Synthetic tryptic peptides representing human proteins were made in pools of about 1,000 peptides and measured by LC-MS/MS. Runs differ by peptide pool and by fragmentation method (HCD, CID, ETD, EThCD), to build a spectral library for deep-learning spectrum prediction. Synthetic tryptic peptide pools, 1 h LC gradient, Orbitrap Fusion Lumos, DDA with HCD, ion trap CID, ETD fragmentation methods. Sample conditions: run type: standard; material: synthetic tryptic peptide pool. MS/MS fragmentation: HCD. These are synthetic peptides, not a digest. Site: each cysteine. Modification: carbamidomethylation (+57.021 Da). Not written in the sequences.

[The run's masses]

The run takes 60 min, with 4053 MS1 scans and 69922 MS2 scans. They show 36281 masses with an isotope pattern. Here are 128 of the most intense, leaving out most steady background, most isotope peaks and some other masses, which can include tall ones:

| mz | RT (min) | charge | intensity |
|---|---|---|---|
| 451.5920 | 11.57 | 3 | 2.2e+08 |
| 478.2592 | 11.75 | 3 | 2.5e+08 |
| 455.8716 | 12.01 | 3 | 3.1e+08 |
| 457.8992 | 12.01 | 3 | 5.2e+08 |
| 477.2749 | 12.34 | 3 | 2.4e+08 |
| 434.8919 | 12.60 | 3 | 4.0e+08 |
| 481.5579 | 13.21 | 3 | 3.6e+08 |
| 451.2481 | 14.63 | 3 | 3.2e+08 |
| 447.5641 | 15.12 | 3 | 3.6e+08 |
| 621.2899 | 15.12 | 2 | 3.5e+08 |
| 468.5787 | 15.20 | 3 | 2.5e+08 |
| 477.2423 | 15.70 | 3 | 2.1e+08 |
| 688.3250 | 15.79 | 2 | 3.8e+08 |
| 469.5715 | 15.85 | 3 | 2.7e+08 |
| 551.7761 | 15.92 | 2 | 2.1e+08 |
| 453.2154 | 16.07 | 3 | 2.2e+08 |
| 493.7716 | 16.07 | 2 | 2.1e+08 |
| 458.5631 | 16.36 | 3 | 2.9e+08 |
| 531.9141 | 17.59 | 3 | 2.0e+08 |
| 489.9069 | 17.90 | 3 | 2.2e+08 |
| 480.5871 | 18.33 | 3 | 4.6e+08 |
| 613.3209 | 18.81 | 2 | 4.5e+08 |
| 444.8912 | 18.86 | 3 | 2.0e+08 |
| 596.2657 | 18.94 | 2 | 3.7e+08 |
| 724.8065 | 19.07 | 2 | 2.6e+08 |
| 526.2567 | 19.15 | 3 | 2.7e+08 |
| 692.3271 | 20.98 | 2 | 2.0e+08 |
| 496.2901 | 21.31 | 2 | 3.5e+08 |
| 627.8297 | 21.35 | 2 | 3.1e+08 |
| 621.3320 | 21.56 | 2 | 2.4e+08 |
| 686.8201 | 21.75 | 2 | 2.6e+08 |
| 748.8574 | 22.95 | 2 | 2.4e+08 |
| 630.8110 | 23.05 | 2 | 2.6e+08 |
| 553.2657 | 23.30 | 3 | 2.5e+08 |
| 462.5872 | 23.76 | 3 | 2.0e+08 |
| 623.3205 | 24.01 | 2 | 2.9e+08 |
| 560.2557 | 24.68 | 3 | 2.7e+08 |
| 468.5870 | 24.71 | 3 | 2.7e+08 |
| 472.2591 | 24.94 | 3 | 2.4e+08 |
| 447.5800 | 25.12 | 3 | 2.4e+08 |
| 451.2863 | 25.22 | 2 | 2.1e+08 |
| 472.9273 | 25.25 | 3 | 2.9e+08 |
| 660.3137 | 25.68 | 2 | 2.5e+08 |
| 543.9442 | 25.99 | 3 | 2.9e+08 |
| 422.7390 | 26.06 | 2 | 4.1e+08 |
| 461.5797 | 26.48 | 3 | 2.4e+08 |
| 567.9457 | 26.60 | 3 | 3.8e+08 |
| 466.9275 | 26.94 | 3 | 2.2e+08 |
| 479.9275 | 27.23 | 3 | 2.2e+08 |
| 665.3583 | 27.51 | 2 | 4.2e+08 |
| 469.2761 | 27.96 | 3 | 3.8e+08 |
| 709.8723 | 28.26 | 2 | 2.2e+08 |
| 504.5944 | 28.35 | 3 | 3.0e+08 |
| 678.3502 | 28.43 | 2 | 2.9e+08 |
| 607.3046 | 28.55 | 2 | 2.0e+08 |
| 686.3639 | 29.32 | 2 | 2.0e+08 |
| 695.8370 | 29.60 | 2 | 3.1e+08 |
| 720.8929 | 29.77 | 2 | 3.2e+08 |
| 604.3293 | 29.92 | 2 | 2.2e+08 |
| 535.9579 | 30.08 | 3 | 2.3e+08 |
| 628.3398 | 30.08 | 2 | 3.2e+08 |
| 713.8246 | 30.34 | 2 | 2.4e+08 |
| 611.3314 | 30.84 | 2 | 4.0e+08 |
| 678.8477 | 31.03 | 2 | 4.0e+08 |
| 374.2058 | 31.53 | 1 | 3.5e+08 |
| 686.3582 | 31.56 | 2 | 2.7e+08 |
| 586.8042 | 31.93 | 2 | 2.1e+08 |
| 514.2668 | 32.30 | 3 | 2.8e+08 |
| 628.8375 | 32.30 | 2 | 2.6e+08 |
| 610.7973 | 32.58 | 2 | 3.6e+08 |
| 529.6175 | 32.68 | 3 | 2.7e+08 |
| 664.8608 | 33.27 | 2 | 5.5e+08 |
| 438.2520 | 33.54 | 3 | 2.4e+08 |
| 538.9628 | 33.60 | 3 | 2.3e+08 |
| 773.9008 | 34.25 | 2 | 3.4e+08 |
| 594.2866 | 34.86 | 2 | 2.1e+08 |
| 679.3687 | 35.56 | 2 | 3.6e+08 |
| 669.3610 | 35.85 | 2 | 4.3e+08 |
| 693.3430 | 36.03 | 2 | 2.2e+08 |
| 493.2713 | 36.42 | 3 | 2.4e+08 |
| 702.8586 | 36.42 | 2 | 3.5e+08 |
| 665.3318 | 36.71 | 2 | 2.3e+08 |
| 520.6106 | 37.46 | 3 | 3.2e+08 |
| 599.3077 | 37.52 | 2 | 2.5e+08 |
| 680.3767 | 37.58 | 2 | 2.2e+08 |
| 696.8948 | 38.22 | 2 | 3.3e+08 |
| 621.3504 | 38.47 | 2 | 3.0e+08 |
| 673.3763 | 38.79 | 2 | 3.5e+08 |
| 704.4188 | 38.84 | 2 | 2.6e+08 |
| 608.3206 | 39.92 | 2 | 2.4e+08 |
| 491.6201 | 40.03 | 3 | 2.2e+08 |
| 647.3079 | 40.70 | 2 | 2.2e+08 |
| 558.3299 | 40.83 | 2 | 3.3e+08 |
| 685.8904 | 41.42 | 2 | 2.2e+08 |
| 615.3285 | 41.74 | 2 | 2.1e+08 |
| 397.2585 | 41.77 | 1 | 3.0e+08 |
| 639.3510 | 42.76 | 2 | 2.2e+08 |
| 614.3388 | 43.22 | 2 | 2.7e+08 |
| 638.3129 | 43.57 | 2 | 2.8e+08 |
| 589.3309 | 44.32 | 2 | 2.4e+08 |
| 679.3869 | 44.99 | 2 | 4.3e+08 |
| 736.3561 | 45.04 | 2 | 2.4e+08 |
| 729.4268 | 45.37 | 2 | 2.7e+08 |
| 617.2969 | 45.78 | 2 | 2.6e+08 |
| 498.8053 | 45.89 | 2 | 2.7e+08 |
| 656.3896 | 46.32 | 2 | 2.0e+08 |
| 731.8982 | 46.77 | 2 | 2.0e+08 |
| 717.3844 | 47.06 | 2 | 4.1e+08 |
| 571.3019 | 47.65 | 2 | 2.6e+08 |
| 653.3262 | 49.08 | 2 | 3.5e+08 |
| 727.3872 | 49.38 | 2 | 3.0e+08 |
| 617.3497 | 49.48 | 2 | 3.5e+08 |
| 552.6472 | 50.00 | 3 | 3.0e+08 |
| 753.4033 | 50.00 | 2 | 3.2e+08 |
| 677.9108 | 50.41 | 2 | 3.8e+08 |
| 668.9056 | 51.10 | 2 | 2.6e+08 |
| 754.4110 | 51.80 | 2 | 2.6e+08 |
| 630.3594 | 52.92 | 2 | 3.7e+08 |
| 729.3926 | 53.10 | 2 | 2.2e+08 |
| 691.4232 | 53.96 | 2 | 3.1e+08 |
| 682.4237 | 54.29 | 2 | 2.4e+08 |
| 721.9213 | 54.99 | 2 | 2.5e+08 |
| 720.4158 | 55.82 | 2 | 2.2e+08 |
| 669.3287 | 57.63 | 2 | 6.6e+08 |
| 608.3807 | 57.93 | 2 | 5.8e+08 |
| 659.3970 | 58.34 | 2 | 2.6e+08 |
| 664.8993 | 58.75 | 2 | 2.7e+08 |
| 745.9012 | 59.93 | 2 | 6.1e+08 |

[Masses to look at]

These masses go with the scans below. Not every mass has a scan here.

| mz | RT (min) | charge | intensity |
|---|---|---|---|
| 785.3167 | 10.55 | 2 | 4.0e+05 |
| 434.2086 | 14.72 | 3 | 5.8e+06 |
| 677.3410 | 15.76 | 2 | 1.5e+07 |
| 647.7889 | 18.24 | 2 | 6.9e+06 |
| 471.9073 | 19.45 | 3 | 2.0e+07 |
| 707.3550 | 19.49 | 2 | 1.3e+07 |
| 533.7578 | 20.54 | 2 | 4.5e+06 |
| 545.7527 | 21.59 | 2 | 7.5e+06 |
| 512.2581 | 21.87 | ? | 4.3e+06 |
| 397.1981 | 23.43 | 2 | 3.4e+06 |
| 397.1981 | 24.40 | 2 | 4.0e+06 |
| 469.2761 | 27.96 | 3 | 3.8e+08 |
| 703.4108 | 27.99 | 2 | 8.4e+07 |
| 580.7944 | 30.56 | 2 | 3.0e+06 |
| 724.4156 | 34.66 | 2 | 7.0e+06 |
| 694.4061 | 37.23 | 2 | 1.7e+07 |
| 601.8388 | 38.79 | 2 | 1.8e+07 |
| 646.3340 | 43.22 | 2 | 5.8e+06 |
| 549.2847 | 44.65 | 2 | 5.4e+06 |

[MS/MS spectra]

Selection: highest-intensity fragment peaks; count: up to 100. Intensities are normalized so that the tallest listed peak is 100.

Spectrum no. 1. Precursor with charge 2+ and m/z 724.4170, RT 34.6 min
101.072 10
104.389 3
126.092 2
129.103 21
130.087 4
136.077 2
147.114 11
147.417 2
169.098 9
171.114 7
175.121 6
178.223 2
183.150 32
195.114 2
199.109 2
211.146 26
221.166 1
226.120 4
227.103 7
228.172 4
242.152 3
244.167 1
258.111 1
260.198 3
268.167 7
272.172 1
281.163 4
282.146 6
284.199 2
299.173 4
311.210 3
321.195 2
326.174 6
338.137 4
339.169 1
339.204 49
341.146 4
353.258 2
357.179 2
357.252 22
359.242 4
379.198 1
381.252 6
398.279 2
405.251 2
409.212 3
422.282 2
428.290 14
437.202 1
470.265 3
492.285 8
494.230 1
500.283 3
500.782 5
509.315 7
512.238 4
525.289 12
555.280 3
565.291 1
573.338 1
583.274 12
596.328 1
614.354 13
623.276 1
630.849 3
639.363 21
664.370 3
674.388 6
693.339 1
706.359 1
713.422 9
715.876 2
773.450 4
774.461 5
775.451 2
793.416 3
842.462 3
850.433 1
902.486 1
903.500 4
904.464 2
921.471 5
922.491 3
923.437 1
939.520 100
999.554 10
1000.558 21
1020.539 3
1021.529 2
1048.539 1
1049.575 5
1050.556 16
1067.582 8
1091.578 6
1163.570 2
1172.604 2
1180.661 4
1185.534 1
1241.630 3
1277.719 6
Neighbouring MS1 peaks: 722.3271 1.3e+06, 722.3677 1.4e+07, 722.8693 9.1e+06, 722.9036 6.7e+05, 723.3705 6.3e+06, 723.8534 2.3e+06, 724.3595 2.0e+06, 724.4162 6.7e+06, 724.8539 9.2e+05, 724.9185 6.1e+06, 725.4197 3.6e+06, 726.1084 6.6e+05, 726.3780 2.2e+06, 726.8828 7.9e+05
Assignment: [Acetyl]-KPLQPEVGEAPLK
Confidence: 0.65
Other candidates: K[Acetyl]PLQPEVGEAPLK (prob. 0.25)
Assigned peaks (top candidate): {"939.520": "y9", "339.204": "int PLQ", "183.150": "int PL-CO", "211.146": "int PL", "357.252": "y3", "129.103": "y1-H2O", "639.363": "y12 2+", "1050.556": "y10-NH3", "428.290": "y4", "614.354": "y6", "583.274": "int PEVGEA", "525.289": "y10-H2O 2+", "147.114": "y1", "101.072": "immonium Q", "713.422": "y7", "169.098": "int AP", "1067.582": "y10", "492.285": "b4-NH3", "268.167": "b2", "509.315": "b4", "171.114": "b1", "227.103": "int PE", "381.252": "b3", "1277.719": "y12", "326.174": "int PEV", "1091.578": "b10", "1049.575": "y10-H2O", "130.087": "y1-NH3", "1180.661": "y11", "512.238": "int PEVGE", "226.120": "int QP", "842.462": "y8", "260.198": "y2", "470.265": "y9 2+", "242.152": "int LQ", "922.491": "y9-NH3", "664.370": "int PLQPEV", "630.849": "y12-NH3 2+", "1020.539": "b9", "199.109": "int PE-CO", "1021.529": "b9 13C", "353.258": "a3", "357.179": "int VGEA", "258.111": "int GEA"}

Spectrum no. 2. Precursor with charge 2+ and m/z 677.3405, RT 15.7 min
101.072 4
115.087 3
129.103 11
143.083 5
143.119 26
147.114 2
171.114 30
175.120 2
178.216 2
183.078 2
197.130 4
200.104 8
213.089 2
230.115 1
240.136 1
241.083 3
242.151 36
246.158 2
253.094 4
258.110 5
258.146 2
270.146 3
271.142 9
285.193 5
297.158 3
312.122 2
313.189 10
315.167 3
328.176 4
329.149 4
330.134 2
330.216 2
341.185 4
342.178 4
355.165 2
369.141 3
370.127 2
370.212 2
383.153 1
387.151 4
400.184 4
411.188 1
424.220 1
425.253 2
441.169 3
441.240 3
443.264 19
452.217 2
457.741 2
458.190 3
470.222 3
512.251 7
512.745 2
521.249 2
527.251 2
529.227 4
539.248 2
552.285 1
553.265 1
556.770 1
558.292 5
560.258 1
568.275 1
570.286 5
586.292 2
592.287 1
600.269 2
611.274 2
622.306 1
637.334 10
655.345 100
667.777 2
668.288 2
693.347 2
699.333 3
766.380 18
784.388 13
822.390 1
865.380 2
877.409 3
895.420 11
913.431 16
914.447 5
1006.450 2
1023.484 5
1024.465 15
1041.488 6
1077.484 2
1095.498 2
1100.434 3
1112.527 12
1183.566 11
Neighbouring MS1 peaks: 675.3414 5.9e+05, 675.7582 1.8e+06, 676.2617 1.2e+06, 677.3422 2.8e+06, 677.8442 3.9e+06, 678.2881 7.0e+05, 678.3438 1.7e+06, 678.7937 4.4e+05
Assignment: AVAAQEEPDKE[Dehydrated]GK
Confidence: 0.85
Assigned peaks: {"655.345": "y6", "242.151": "b3", "171.114": "b2", "143.119": "a2", "443.264": "y4", "766.380": "y7-H2O", "913.431": "y8", "1024.465": "y9-NH3", "784.388": "y7", "1112.527": "y10", "1183.566": "y11", "129.103": "y1-H2O", "895.420": "y8-H2O", "313.189": "b4", "637.334": "y6-H2O", "271.142": "int AAQ", "200.104": "int AQ", "1041.488": "y9", "558.292": "y5", "1023.484": "y9-H2O", "143.083": "int AA", "570.286": "b6", "914.447": "y8 13C", "258.110": "int QE", "285.193": "a4", "387.151": "int QEE", "101.072": "immonium Q", "328.176": "y6 2+", "400.184": "int AAQE", "329.149": "int AQE", "341.185": "int PDK", "315.167": "y3", "297.158": "y3-H2O", "115.087": "int AA-CO", "369.141": "int QEE-H2O", "458.190": "int AQEE", "470.222": "int EPDK", "699.333": "b7", "213.089": "int PD", "521.249": "y9 2+", "147.114": "y1", "425.253": "y4-H2O", "1095.498": "y10-NH3", "452.217": "int PDKE[Dehydrated]", "355.165": "int DKE[Dehydrated]", "370.212": "int VAAQ", "424.220": "b5-NH3", "556.770": "y10 2+", "230.115": "int QE-CO", "240.136": "int KE[Dehydrated]", "553.265": "b6-NH3", "592.287": "y11 2+", "552.285": "b6-H2O"}

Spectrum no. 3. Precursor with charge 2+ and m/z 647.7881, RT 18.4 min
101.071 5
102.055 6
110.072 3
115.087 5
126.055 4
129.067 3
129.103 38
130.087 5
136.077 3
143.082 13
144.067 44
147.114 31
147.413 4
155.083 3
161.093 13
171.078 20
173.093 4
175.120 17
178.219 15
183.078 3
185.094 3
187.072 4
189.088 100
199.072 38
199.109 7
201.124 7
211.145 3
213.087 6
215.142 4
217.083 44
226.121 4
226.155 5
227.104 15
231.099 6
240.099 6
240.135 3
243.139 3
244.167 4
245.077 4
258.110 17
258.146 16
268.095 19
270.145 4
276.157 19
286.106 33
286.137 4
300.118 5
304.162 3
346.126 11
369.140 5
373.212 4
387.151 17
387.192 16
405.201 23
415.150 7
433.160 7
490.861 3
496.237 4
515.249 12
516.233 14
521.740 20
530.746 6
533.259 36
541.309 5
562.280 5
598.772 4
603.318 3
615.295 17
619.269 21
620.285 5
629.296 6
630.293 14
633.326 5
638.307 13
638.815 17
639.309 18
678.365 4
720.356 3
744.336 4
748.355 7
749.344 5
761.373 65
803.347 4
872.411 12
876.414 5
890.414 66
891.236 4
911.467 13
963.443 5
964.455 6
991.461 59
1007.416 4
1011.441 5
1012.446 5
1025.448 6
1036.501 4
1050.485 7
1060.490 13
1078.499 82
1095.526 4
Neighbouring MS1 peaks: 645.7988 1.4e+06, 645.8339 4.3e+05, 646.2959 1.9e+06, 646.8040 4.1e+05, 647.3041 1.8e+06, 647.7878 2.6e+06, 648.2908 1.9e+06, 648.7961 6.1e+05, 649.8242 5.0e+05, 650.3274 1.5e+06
Assignment: DTSTEDIQEEK
Confidence: 0.99
Assigned peaks: {"189.088": "a2", "1078.499": "y9", "890.414": "y7", "761.373": "y6", "991.461": "y8", "217.083": "b2", "199.072": "b2-H2O", "129.103": "y1-H2O", "533.259": "y4", "286.106": "b3-H2O", "147.114": "y1", "405.201": "y3", "276.157": "y2", "258.110": "int QE", "387.151": "b4-H2O", "258.146": "y2-H2O", "387.192": "y3-H2O", "516.233": "y4-NH3", "1060.490": "y9-H2O", "872.411": "y7-H2O", "515.249": "y4-H2O", "346.126": "int TED", "433.160": "int STED", "530.746": "y9-H2O 2+", "231.099": "int TE", "213.087": "int TE-H2O", "240.099": "int QE-H2O", "102.055": "immonium E", "130.087": "y1-NH3", "101.071": "immonium Q", "245.077": "int ED", "496.237": "y8 2+"}

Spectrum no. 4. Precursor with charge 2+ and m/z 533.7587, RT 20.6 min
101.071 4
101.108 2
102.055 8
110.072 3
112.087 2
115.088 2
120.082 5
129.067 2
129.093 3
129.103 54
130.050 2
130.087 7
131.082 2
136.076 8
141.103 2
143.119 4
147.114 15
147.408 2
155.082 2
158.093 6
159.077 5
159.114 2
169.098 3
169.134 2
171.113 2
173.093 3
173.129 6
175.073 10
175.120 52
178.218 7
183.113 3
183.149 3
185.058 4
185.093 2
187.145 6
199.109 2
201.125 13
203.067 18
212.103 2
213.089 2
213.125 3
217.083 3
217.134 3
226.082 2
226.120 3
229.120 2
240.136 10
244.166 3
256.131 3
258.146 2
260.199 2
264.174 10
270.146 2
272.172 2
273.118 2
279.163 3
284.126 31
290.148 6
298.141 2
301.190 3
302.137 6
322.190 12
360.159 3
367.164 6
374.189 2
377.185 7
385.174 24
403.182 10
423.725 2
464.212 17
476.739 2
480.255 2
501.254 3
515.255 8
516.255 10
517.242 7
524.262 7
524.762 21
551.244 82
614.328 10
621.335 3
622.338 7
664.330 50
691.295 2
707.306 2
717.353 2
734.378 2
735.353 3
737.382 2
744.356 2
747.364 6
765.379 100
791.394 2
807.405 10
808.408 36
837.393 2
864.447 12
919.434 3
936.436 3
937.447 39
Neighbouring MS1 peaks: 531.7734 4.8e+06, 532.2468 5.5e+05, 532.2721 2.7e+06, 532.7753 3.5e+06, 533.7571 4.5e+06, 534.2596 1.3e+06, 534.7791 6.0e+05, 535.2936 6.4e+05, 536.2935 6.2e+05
Assignment: DSVTLSSSDR
Confidence: 0.99
Assigned peaks: {"765.379": "y7", "551.244": "y5", "175.120": "y1", "664.330": "y6", "284.126": "b3-H2O", "385.174": "b4-H2O", "203.067": "b2", "464.212": "y4", "201.125": "int VT", "864.447": "y8", "403.182": "b4", "175.073": "a2", "173.129": "int VT-CO", "747.364": "y7-H2O", "290.148": "y2", "302.137": "b3", "158.093": "y1-NH3", "185.058": "b2-H2O", "183.113": "int VT-H2O", "112.087": "immonium R-NH3", "273.118": "y2-NH3", "374.189": "y7-H2O 2+", "423.725": "y8-H2O 2+"}

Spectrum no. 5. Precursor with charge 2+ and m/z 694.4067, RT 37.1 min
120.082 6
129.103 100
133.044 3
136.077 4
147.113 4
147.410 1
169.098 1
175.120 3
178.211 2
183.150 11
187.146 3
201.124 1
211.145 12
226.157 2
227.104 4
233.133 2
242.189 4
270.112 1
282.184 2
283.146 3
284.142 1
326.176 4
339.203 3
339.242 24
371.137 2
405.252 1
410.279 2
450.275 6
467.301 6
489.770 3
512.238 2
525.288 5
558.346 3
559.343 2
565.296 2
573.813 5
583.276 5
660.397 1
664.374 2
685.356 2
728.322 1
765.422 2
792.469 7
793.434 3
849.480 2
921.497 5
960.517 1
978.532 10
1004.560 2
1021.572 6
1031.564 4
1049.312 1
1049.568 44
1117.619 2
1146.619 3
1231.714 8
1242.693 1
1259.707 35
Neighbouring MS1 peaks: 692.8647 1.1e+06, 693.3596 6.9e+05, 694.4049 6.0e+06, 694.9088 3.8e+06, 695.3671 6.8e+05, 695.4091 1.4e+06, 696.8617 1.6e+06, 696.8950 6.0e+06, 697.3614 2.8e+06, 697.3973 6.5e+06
Assignment: none found

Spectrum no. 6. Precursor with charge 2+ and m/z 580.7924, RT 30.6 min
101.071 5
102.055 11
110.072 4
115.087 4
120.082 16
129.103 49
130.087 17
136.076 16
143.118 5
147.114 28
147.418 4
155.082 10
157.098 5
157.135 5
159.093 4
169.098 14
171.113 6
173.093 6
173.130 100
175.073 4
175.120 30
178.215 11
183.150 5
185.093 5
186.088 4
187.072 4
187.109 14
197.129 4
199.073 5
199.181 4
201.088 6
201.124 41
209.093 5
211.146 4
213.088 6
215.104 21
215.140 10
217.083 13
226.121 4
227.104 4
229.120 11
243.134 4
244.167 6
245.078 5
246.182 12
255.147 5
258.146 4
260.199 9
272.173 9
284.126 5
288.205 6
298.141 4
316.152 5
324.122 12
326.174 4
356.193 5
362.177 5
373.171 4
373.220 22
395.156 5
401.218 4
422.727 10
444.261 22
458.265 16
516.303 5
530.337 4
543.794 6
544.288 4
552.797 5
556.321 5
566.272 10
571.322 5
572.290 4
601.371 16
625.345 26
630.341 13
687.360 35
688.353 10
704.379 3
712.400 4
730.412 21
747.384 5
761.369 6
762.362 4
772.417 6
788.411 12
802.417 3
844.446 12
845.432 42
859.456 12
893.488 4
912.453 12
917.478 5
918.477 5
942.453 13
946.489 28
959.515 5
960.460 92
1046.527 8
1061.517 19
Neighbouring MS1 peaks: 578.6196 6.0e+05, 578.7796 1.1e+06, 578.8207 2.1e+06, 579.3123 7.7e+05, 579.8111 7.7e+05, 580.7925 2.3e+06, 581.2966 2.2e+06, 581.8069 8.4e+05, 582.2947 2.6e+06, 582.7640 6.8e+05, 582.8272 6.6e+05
Assignment: SIDGTGWAPTR
Confidence: 0.98
Assigned peaks: {"173.130": "a2", "960.460": "y9", "845.432": "y8", "201.124": "b2", "687.360": "y6", "175.120": "y1", "444.261": "y4", "373.220": "y3", "630.341": "y5", "942.453": "y9-H2O", "788.411": "y7", "688.353": "y6 13C", "316.152": "b3", "356.193": "y3-NH3", "373.171": "b4", "298.141": "b3-H2O", "159.093": "immonium W"}

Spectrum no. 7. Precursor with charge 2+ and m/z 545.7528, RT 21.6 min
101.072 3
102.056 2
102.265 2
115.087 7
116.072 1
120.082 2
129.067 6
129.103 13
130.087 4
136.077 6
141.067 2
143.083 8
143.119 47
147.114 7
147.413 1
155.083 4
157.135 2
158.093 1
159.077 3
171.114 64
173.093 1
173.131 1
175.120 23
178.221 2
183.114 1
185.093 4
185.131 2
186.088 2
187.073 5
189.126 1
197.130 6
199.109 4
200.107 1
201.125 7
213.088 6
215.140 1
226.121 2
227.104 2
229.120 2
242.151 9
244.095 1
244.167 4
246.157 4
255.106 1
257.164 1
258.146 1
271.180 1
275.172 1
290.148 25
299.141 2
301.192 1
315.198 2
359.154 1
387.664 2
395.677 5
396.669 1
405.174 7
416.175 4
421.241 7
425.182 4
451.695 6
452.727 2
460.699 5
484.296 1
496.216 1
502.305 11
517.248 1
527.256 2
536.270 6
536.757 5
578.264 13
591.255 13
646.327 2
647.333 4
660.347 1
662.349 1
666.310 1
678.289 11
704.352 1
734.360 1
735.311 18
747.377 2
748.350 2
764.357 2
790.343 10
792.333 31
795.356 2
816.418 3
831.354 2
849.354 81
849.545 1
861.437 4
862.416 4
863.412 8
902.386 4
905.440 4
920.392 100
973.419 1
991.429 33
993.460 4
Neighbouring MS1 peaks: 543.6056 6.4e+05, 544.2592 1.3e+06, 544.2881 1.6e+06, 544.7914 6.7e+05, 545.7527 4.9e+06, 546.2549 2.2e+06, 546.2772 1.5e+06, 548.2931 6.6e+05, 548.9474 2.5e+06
Assignment: VAAGGGSWDDR
Confidence: 0.99
Assigned peaks: {"920.392": "y9", "849.354": "y8", "171.114": "b2", "143.119": "a2", "991.429": "y10", "792.333": "y7", "290.148": "y2", "175.120": "y1", "735.311": "y6", "591.255": "y4", "678.289": "y5", "242.151": "b3", "143.083": "int AA", "115.087": "int AA-CO", "405.174": "y3", "129.067": "int AG", "451.695": "y9-H2O 2+", "460.699": "y9 2+", "416.175": "y8-H2O 2+", "902.386": "y9-H2O", "425.182": "y8 2+", "101.072": "int AG-CO", "186.088": "int AGG", "387.664": "y7-H2O 2+", "158.093": "y1-NH3", "973.419": "y10-H2O", "200.107": "int AAG", "359.154": "y6-H2O 2+", "396.669": "y7 2+", "496.216": "y10 2+"}

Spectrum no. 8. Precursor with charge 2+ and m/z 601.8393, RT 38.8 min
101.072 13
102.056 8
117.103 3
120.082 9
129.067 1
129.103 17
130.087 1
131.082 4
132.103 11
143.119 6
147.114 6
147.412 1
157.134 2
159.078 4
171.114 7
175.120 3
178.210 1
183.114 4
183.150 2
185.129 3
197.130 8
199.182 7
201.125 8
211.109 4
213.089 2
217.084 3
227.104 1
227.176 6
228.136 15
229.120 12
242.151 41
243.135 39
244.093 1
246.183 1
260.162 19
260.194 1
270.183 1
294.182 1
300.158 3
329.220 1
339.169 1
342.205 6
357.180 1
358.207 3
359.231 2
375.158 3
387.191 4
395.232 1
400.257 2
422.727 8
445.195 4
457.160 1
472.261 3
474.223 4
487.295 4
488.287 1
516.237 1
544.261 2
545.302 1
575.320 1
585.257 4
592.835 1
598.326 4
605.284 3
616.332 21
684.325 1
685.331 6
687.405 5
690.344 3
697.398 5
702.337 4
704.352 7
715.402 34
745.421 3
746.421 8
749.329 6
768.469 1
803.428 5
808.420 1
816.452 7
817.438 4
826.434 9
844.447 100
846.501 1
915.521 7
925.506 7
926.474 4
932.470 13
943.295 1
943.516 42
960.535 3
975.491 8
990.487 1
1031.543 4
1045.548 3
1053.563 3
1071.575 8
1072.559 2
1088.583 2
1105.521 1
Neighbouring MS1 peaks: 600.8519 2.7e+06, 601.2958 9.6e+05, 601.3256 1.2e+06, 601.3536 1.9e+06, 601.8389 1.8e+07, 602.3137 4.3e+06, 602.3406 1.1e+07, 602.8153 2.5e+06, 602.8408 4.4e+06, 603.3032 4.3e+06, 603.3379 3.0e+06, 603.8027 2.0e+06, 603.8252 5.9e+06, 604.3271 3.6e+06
Assignment: KLSASEVEVQL
Confidence: 0.99
Assigned peaks: {"844.447": "b8", "943.516": "b9", "242.151": "y2-H2O", "243.135": "y2-NH3", "715.402": "b7", "616.332": "b6", "260.162": "y2", "228.136": "int VQ", "101.072": "immonium Q", "229.120": "int EV", "132.103": "y1", "826.434": "b8-H2O", "201.125": "int LS", "422.727": "b8 2+", "1071.575": "b10", "102.056": "immonium E", "816.452": "a8", "925.506": "b9-H2O", "915.521": "a9", "342.205": "y3-NH3", "687.405": "a7", "803.428": "y7", "697.398": "b7-H2O", "487.295": "b5", "183.114": "int LS-H2O", "159.078": "int SA", "211.109": "int EV-H2O", "387.191": "int ASEV", "445.195": "int SEVE", "598.326": "b6-H2O", "131.082": "int SA-CO", "358.207": "b7 2+", "472.261": "b9 2+", "217.084": "int SE", "375.158": "int SASE", "300.158": "b6-NH3 2+", "1053.563": "b10-H2O", "400.257": "b4", "359.231": "y3", "329.220": "b3", "592.835": "precursor-H2O 2+", "339.169": "int EVQ-H2O", "357.180": "int EVQ"}

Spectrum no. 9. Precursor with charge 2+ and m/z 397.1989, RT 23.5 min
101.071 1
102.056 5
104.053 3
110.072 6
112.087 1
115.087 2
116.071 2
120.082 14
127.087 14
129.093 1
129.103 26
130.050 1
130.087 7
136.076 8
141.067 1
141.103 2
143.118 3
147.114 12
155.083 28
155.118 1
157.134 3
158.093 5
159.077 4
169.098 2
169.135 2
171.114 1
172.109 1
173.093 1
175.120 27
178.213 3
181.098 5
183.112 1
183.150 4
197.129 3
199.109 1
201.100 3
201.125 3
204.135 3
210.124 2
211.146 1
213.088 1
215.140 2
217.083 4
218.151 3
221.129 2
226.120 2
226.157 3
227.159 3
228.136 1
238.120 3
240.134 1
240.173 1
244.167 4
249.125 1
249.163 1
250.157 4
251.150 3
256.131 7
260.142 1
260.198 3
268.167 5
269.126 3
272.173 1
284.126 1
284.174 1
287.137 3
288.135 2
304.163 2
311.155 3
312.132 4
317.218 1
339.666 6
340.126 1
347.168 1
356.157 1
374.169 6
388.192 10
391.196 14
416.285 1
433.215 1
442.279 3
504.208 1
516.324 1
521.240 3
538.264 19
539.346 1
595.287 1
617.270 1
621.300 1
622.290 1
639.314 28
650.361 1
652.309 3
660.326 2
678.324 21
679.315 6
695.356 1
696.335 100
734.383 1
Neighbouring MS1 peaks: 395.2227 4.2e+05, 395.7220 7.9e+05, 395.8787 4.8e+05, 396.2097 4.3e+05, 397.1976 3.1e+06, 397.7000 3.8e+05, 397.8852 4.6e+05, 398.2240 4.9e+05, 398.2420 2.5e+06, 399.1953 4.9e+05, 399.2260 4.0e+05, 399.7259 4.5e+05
Assignment: PGTFSER
Confidence: 0.99
Assigned peaks: {"696.335": "y6", "155.083": "b2", "639.314": "y5", "175.120": "y1", "678.324": "y6-H2O", "538.264": "y4", "120.082": "immonium F", "391.196": "y3", "127.087": "a2", "388.192": "precursor-H2O 2+", "256.131": "b3", "374.169": "y3-NH3", "679.315": "y6-NH3", "339.666": "y6-H2O 2+", "102.056": "immonium E", "158.093": "y1-NH3", "217.083": "int SE", "159.077": "int GT", "521.240": "y4-NH3", "287.137": "y2-NH3", "238.120": "b3-H2O", "311.155": "y5-H2O 2+", "221.129": "int TF-CO", "304.163": "y2", "249.125": "int TF", "112.087": "immonium R-NH3", "228.136": "a3", "622.290": "y5-NH3", "621.300": "y5-H2O", "141.067": "int GT-H2O"}

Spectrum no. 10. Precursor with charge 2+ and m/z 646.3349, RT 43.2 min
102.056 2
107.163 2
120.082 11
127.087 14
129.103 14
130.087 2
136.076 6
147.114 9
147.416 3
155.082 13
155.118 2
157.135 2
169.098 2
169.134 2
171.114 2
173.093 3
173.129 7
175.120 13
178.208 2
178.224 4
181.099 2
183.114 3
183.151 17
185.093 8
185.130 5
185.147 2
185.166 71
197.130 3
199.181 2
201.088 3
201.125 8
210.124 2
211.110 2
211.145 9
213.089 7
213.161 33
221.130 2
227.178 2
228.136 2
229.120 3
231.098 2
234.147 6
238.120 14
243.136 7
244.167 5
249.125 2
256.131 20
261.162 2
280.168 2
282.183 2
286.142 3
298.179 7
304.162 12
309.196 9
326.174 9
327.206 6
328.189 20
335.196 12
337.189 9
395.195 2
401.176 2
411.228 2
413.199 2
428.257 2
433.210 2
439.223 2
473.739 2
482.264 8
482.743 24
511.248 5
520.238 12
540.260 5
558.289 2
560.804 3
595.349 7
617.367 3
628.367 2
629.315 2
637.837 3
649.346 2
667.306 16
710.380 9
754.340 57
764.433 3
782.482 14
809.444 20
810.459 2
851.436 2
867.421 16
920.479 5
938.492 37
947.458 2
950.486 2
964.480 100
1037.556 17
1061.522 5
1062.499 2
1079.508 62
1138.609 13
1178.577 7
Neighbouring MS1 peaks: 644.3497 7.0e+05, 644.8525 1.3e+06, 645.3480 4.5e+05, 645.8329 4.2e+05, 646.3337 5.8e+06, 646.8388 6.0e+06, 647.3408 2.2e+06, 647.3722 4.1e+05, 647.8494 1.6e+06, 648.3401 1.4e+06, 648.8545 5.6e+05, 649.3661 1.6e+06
Assignment: IVDPLSFSEER
Confidence: 0.99
Assigned peaks: {"964.480": "y8", "185.166": "a2", "1079.508": "y9", "754.340": "y6", "213.161": "b2", "482.743": "y8 2+", "328.189": "b3", "183.151": "int PL-CO", "667.306": "y5", "867.421": "y7", "175.120": "y1", "520.238": "y4", "304.162": "y2", "120.082": "immonium F", "211.145": "int PL", "326.174": "int DPL", "201.125": "int LS", "185.093": "int DP-CO", "213.089": "int DP", "1178.577": "y10", "173.129": "int LS-CO", "298.179": "int PLS", "540.260": "y9 2+", "183.114": "int LS-H2O", "947.458": "y8-NH3", "280.168": "int PLS-H2O", "433.210": "y3", "473.739": "y8-H2O 2+", "413.199": "int DPLS", "102.056": "immonium E"}

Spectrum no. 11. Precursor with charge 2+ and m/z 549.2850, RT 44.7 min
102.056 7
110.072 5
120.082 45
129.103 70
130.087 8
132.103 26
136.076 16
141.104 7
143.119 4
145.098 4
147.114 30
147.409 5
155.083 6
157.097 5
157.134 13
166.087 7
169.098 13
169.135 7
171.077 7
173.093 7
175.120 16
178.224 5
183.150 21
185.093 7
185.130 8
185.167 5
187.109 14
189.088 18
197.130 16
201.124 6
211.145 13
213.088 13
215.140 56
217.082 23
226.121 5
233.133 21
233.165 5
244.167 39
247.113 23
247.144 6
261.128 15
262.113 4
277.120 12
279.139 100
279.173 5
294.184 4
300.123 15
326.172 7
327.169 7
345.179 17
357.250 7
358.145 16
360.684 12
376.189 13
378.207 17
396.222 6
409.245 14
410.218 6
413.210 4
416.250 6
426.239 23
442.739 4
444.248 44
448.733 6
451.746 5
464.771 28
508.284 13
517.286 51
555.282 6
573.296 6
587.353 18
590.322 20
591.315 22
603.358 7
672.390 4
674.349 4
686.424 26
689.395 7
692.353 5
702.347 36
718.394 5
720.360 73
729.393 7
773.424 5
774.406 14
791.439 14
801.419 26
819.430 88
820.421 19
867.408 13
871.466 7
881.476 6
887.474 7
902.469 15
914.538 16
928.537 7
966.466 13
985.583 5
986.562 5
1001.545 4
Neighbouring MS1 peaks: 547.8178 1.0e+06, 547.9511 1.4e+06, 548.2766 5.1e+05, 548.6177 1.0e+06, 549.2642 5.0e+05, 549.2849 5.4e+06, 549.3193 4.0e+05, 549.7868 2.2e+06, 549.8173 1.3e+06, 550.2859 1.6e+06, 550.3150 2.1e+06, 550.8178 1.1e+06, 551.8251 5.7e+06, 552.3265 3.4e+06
Assignment: TDKVFEVM[Oxidation]L
Confidence: 0.99
Assigned peaks: {"279.139": "y2", "819.430": "b7", "720.360": "b6", "215.140": "y2-CH4SO", "517.286": "precursor-CH4SO 2+", "120.082": "immonium F", "444.248": "b4", "702.347": "b6-H2O", "132.103": "y1", "801.419": "b7-H2O", "217.082": "b2", "426.239": "b4-H2O", "591.315": "b5", "590.322": "y5-CH4SO", "820.421": "b7 13C", "189.088": "a2", "378.207": "y3", "345.179": "b3", "261.128": "y2-H2O", "902.469": "b8-CH4SO", "791.439": "a7", "376.189": "int VFE", "966.466": "b8", "360.684": "b6 2+", "689.395": "y6-CH4SO", "102.056": "immonium E", "327.169": "b3-H2O", "416.250": "a4", "410.218": "b7 2+"}

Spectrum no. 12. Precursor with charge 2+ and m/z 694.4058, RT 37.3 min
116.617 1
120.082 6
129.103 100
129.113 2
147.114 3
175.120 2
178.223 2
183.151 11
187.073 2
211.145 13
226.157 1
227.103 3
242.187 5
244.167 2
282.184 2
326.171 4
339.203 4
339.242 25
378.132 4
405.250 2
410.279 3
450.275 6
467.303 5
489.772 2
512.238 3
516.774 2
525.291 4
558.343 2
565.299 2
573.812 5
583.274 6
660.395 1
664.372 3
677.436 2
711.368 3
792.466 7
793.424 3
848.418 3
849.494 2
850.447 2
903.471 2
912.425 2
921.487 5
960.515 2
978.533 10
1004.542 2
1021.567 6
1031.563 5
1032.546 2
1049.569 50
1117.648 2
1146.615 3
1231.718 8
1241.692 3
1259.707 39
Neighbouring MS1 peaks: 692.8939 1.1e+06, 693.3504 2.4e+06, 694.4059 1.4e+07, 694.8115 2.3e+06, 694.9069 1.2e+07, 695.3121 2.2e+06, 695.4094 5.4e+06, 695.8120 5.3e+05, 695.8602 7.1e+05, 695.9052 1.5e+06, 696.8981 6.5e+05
Assignment: no confident match

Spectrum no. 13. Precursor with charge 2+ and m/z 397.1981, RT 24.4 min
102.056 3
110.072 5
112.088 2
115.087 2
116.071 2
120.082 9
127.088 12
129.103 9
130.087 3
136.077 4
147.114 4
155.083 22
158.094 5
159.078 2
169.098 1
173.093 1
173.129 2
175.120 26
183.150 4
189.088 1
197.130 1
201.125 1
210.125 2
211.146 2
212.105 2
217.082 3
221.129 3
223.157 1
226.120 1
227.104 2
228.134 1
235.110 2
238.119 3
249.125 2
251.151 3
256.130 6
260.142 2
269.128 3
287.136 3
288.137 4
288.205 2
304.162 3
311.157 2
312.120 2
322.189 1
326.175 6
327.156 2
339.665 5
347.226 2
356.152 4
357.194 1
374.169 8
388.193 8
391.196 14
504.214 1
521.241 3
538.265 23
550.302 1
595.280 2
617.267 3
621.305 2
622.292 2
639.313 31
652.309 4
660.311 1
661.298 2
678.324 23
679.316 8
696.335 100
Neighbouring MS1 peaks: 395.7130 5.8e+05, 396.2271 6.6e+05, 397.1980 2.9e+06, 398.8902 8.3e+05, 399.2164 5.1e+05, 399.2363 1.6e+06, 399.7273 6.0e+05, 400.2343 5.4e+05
Same precursor as scan 9. Recurring here: that scan's b2, b3, y1, y2, y3, y4, y5 and y6.
Assignment: PGTFSER
Confidence: 0.99
Assigned peaks: {"696.335": "y6", "639.313": "y5", "175.120": "y1", "678.324": "y6-H2O", "538.265": "y4", "155.083": "b2", "391.196": "y3", "127.088": "a2", "120.082": "immonium F", "388.193": "precursor-H2O 2+", "679.316": "y6-H2O 13C", "374.169": "y3-NH3", "256.130": "b3", "158.094": "y1-NH3", "339.665": "y6-H2O 2+", "217.082": "int SE", "221.129": "int TF-CO", "287.136": "y2-NH3", "521.241": "y4-NH3", "238.119": "b3-H2O", "304.162": "y2", "102.056": "immonium E", "621.305": "y5-H2O", "159.078": "int GT", "112.088": "immonium R-NH3", "622.292": "y5-NH3", "249.125": "int TF", "311.157": "y5-H2O 2+", "235.110": "int FS", "189.088": "int SE-CO", "228.134": "a3"}

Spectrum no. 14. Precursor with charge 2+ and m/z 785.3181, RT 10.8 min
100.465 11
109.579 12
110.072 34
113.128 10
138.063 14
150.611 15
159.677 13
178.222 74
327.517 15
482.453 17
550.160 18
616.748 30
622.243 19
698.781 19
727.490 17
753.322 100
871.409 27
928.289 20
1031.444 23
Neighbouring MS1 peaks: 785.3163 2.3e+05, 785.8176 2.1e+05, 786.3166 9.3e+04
Assignment: none found

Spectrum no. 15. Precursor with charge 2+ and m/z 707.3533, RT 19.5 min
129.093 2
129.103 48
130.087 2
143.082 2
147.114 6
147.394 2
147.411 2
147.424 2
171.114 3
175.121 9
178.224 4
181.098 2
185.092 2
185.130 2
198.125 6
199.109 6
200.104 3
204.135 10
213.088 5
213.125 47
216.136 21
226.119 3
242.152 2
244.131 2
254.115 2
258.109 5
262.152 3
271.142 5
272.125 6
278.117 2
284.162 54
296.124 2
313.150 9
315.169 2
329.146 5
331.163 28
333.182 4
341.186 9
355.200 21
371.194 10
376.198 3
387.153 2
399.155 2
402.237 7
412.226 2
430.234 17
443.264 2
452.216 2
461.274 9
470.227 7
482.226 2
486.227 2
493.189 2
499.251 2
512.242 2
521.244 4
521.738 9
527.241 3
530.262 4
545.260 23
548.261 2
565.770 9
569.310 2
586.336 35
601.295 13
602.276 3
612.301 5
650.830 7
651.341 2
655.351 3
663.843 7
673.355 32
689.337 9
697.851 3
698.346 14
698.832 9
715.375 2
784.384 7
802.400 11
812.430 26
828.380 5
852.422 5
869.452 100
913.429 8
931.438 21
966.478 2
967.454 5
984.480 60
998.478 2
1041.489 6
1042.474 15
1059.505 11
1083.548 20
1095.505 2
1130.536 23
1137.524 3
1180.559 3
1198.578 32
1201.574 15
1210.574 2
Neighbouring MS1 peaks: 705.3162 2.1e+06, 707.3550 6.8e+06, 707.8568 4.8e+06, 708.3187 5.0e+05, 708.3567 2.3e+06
Assignment: [Acetyl]-AVAAQEEPDKEGK
Confidence: 0.85
Assigned peaks: {"284.162": "b3", "129.103": "y1-H2O", "213.125": "b2", "673.355": "y6", "1130.536": "y10", "931.438": "y8", "355.200": "b4", "1201.574": "y11", "1042.474": "y9-NH3", "698.346": "precursor-H2O 2+", "601.295": "y11 2+", "1059.505": "y9", "802.400": "y7", "204.135": "y2", "698.832": "precursor-NH3 2+", "341.186": "int PDK", "565.770": "y10 2+", "521.738": "y9-NH3 2+", "461.274": "y4", "913.429": "y8-H2O", "784.384": "y7-H2O", "470.227": "int EPDK", "650.830": "y12 2+", "1041.489": "y9-H2O", "147.114": "y1", "612.301": "b6", "271.142": "int AAQ", "329.146": "int AQE", "530.262": "y9 2+", "333.182": "y3", "521.244": "y9-H2O 2+", "527.241": "int PDKEG", "655.351": "y6-H2O", "315.169": "y3-H2O", "1210.574": "b11", "651.341": "y12 2+ 13C", "242.152": "int VAA", "443.264": "y4-H2O", "387.153": "int QEE", "130.087": "y1-NH3", "185.130": "a2"}

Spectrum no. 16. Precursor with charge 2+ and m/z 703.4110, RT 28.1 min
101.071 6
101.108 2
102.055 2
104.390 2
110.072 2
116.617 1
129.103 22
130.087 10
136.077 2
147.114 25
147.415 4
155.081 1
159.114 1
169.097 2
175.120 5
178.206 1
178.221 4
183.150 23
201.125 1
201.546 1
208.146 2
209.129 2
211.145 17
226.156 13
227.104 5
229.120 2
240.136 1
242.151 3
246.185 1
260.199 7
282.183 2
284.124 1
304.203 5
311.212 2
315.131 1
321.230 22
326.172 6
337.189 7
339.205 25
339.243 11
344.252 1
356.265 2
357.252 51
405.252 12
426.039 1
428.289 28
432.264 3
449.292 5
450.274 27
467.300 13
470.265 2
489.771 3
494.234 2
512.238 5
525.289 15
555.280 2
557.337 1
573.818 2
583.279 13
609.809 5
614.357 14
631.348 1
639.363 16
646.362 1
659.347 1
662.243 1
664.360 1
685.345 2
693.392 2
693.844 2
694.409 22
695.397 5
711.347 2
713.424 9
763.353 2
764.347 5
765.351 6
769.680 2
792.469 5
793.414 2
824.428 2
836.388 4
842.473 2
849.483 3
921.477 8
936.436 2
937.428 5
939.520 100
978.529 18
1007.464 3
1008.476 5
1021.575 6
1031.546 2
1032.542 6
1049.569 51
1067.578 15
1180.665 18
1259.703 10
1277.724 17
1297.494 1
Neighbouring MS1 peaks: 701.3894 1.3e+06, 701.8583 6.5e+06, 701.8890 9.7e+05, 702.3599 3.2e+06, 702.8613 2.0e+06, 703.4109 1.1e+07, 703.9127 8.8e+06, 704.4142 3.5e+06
Assignment: KPLQPEVGEAPLK
Confidence: 0.99
Assigned peaks: {"939.520": "y9", "357.252": "y3", "1049.569": "b10", "428.289": "y4", "450.274": "b4-NH3", "147.114": "y1", "339.205": "int PLQ", "183.150": "int PL-CO", "694.409": "precursor-H2O 2+", "129.103": "y1-H2O", "321.230": "b3-H2O", "1180.665": "y11", "978.529": "b9", "1277.724": "y12", "211.145": "int PL", "639.363": "y12 2+", "1067.578": "y10", "525.289": "b10 2+", "614.357": "y6", "226.156": "b2", "467.300": "b4", "583.279": "int PEVGEA", "339.243": "b3", "1259.703": "b12", "130.087": "y1-NH3", "713.424": "y7", "260.199": "y2", "326.172": "int PEV", "101.071": "immonium Q", "1021.575": "a10", "1032.542": "b10-NH3", "449.292": "b4-H2O", "227.104": "int PE", "512.238": "int PEVGE", "792.469": "b7", "242.151": "int LQ", "489.771": "b9 2+", "849.483": "b8", "573.818": "b11 2+", "209.129": "b2-NH3", "842.473": "y8", "1031.546": "b10-H2O", "229.120": "int EV", "282.183": "int APL", "169.097": "int AP", "101.108": "a1", "208.146": "b2-H2O", "693.392": "b6", "102.055": "immonium E", "470.265": "y9 2+", "557.337": "y5", "201.125": "int EV-CO"}

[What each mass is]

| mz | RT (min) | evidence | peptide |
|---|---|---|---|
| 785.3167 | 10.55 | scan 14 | not assigned |
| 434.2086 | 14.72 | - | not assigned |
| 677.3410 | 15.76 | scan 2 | AVAAQEEPDKE[Dehydrated]GK |
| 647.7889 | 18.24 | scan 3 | DTSTEDIQEEK |
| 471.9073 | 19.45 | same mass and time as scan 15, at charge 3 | [Acetyl]-AVAAQEEPDKEGK |
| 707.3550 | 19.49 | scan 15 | [Acetyl]-AVAAQEEPDKEGK |
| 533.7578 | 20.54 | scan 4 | DSVTLSSSDR |
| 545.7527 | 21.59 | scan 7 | VAAGGGSWDDR |
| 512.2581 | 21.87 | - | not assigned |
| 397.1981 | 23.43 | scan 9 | PGTFSER |
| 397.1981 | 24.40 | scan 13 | PGTFSER |
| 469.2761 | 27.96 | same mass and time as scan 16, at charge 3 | KPLQPEVGEAPLK |
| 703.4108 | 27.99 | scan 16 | KPLQPEVGEAPLK |
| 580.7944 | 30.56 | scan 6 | SIDGTGWAPTR |
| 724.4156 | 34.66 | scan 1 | [Acetyl]-KPLQPEVGEAPLK (site uncertain) |
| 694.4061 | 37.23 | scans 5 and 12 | not assigned |
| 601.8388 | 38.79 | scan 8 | KLSASEVEVQL |
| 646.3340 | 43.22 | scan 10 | IVDPLSFSEER |
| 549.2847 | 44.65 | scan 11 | TDKVFEVM[Oxidation]L |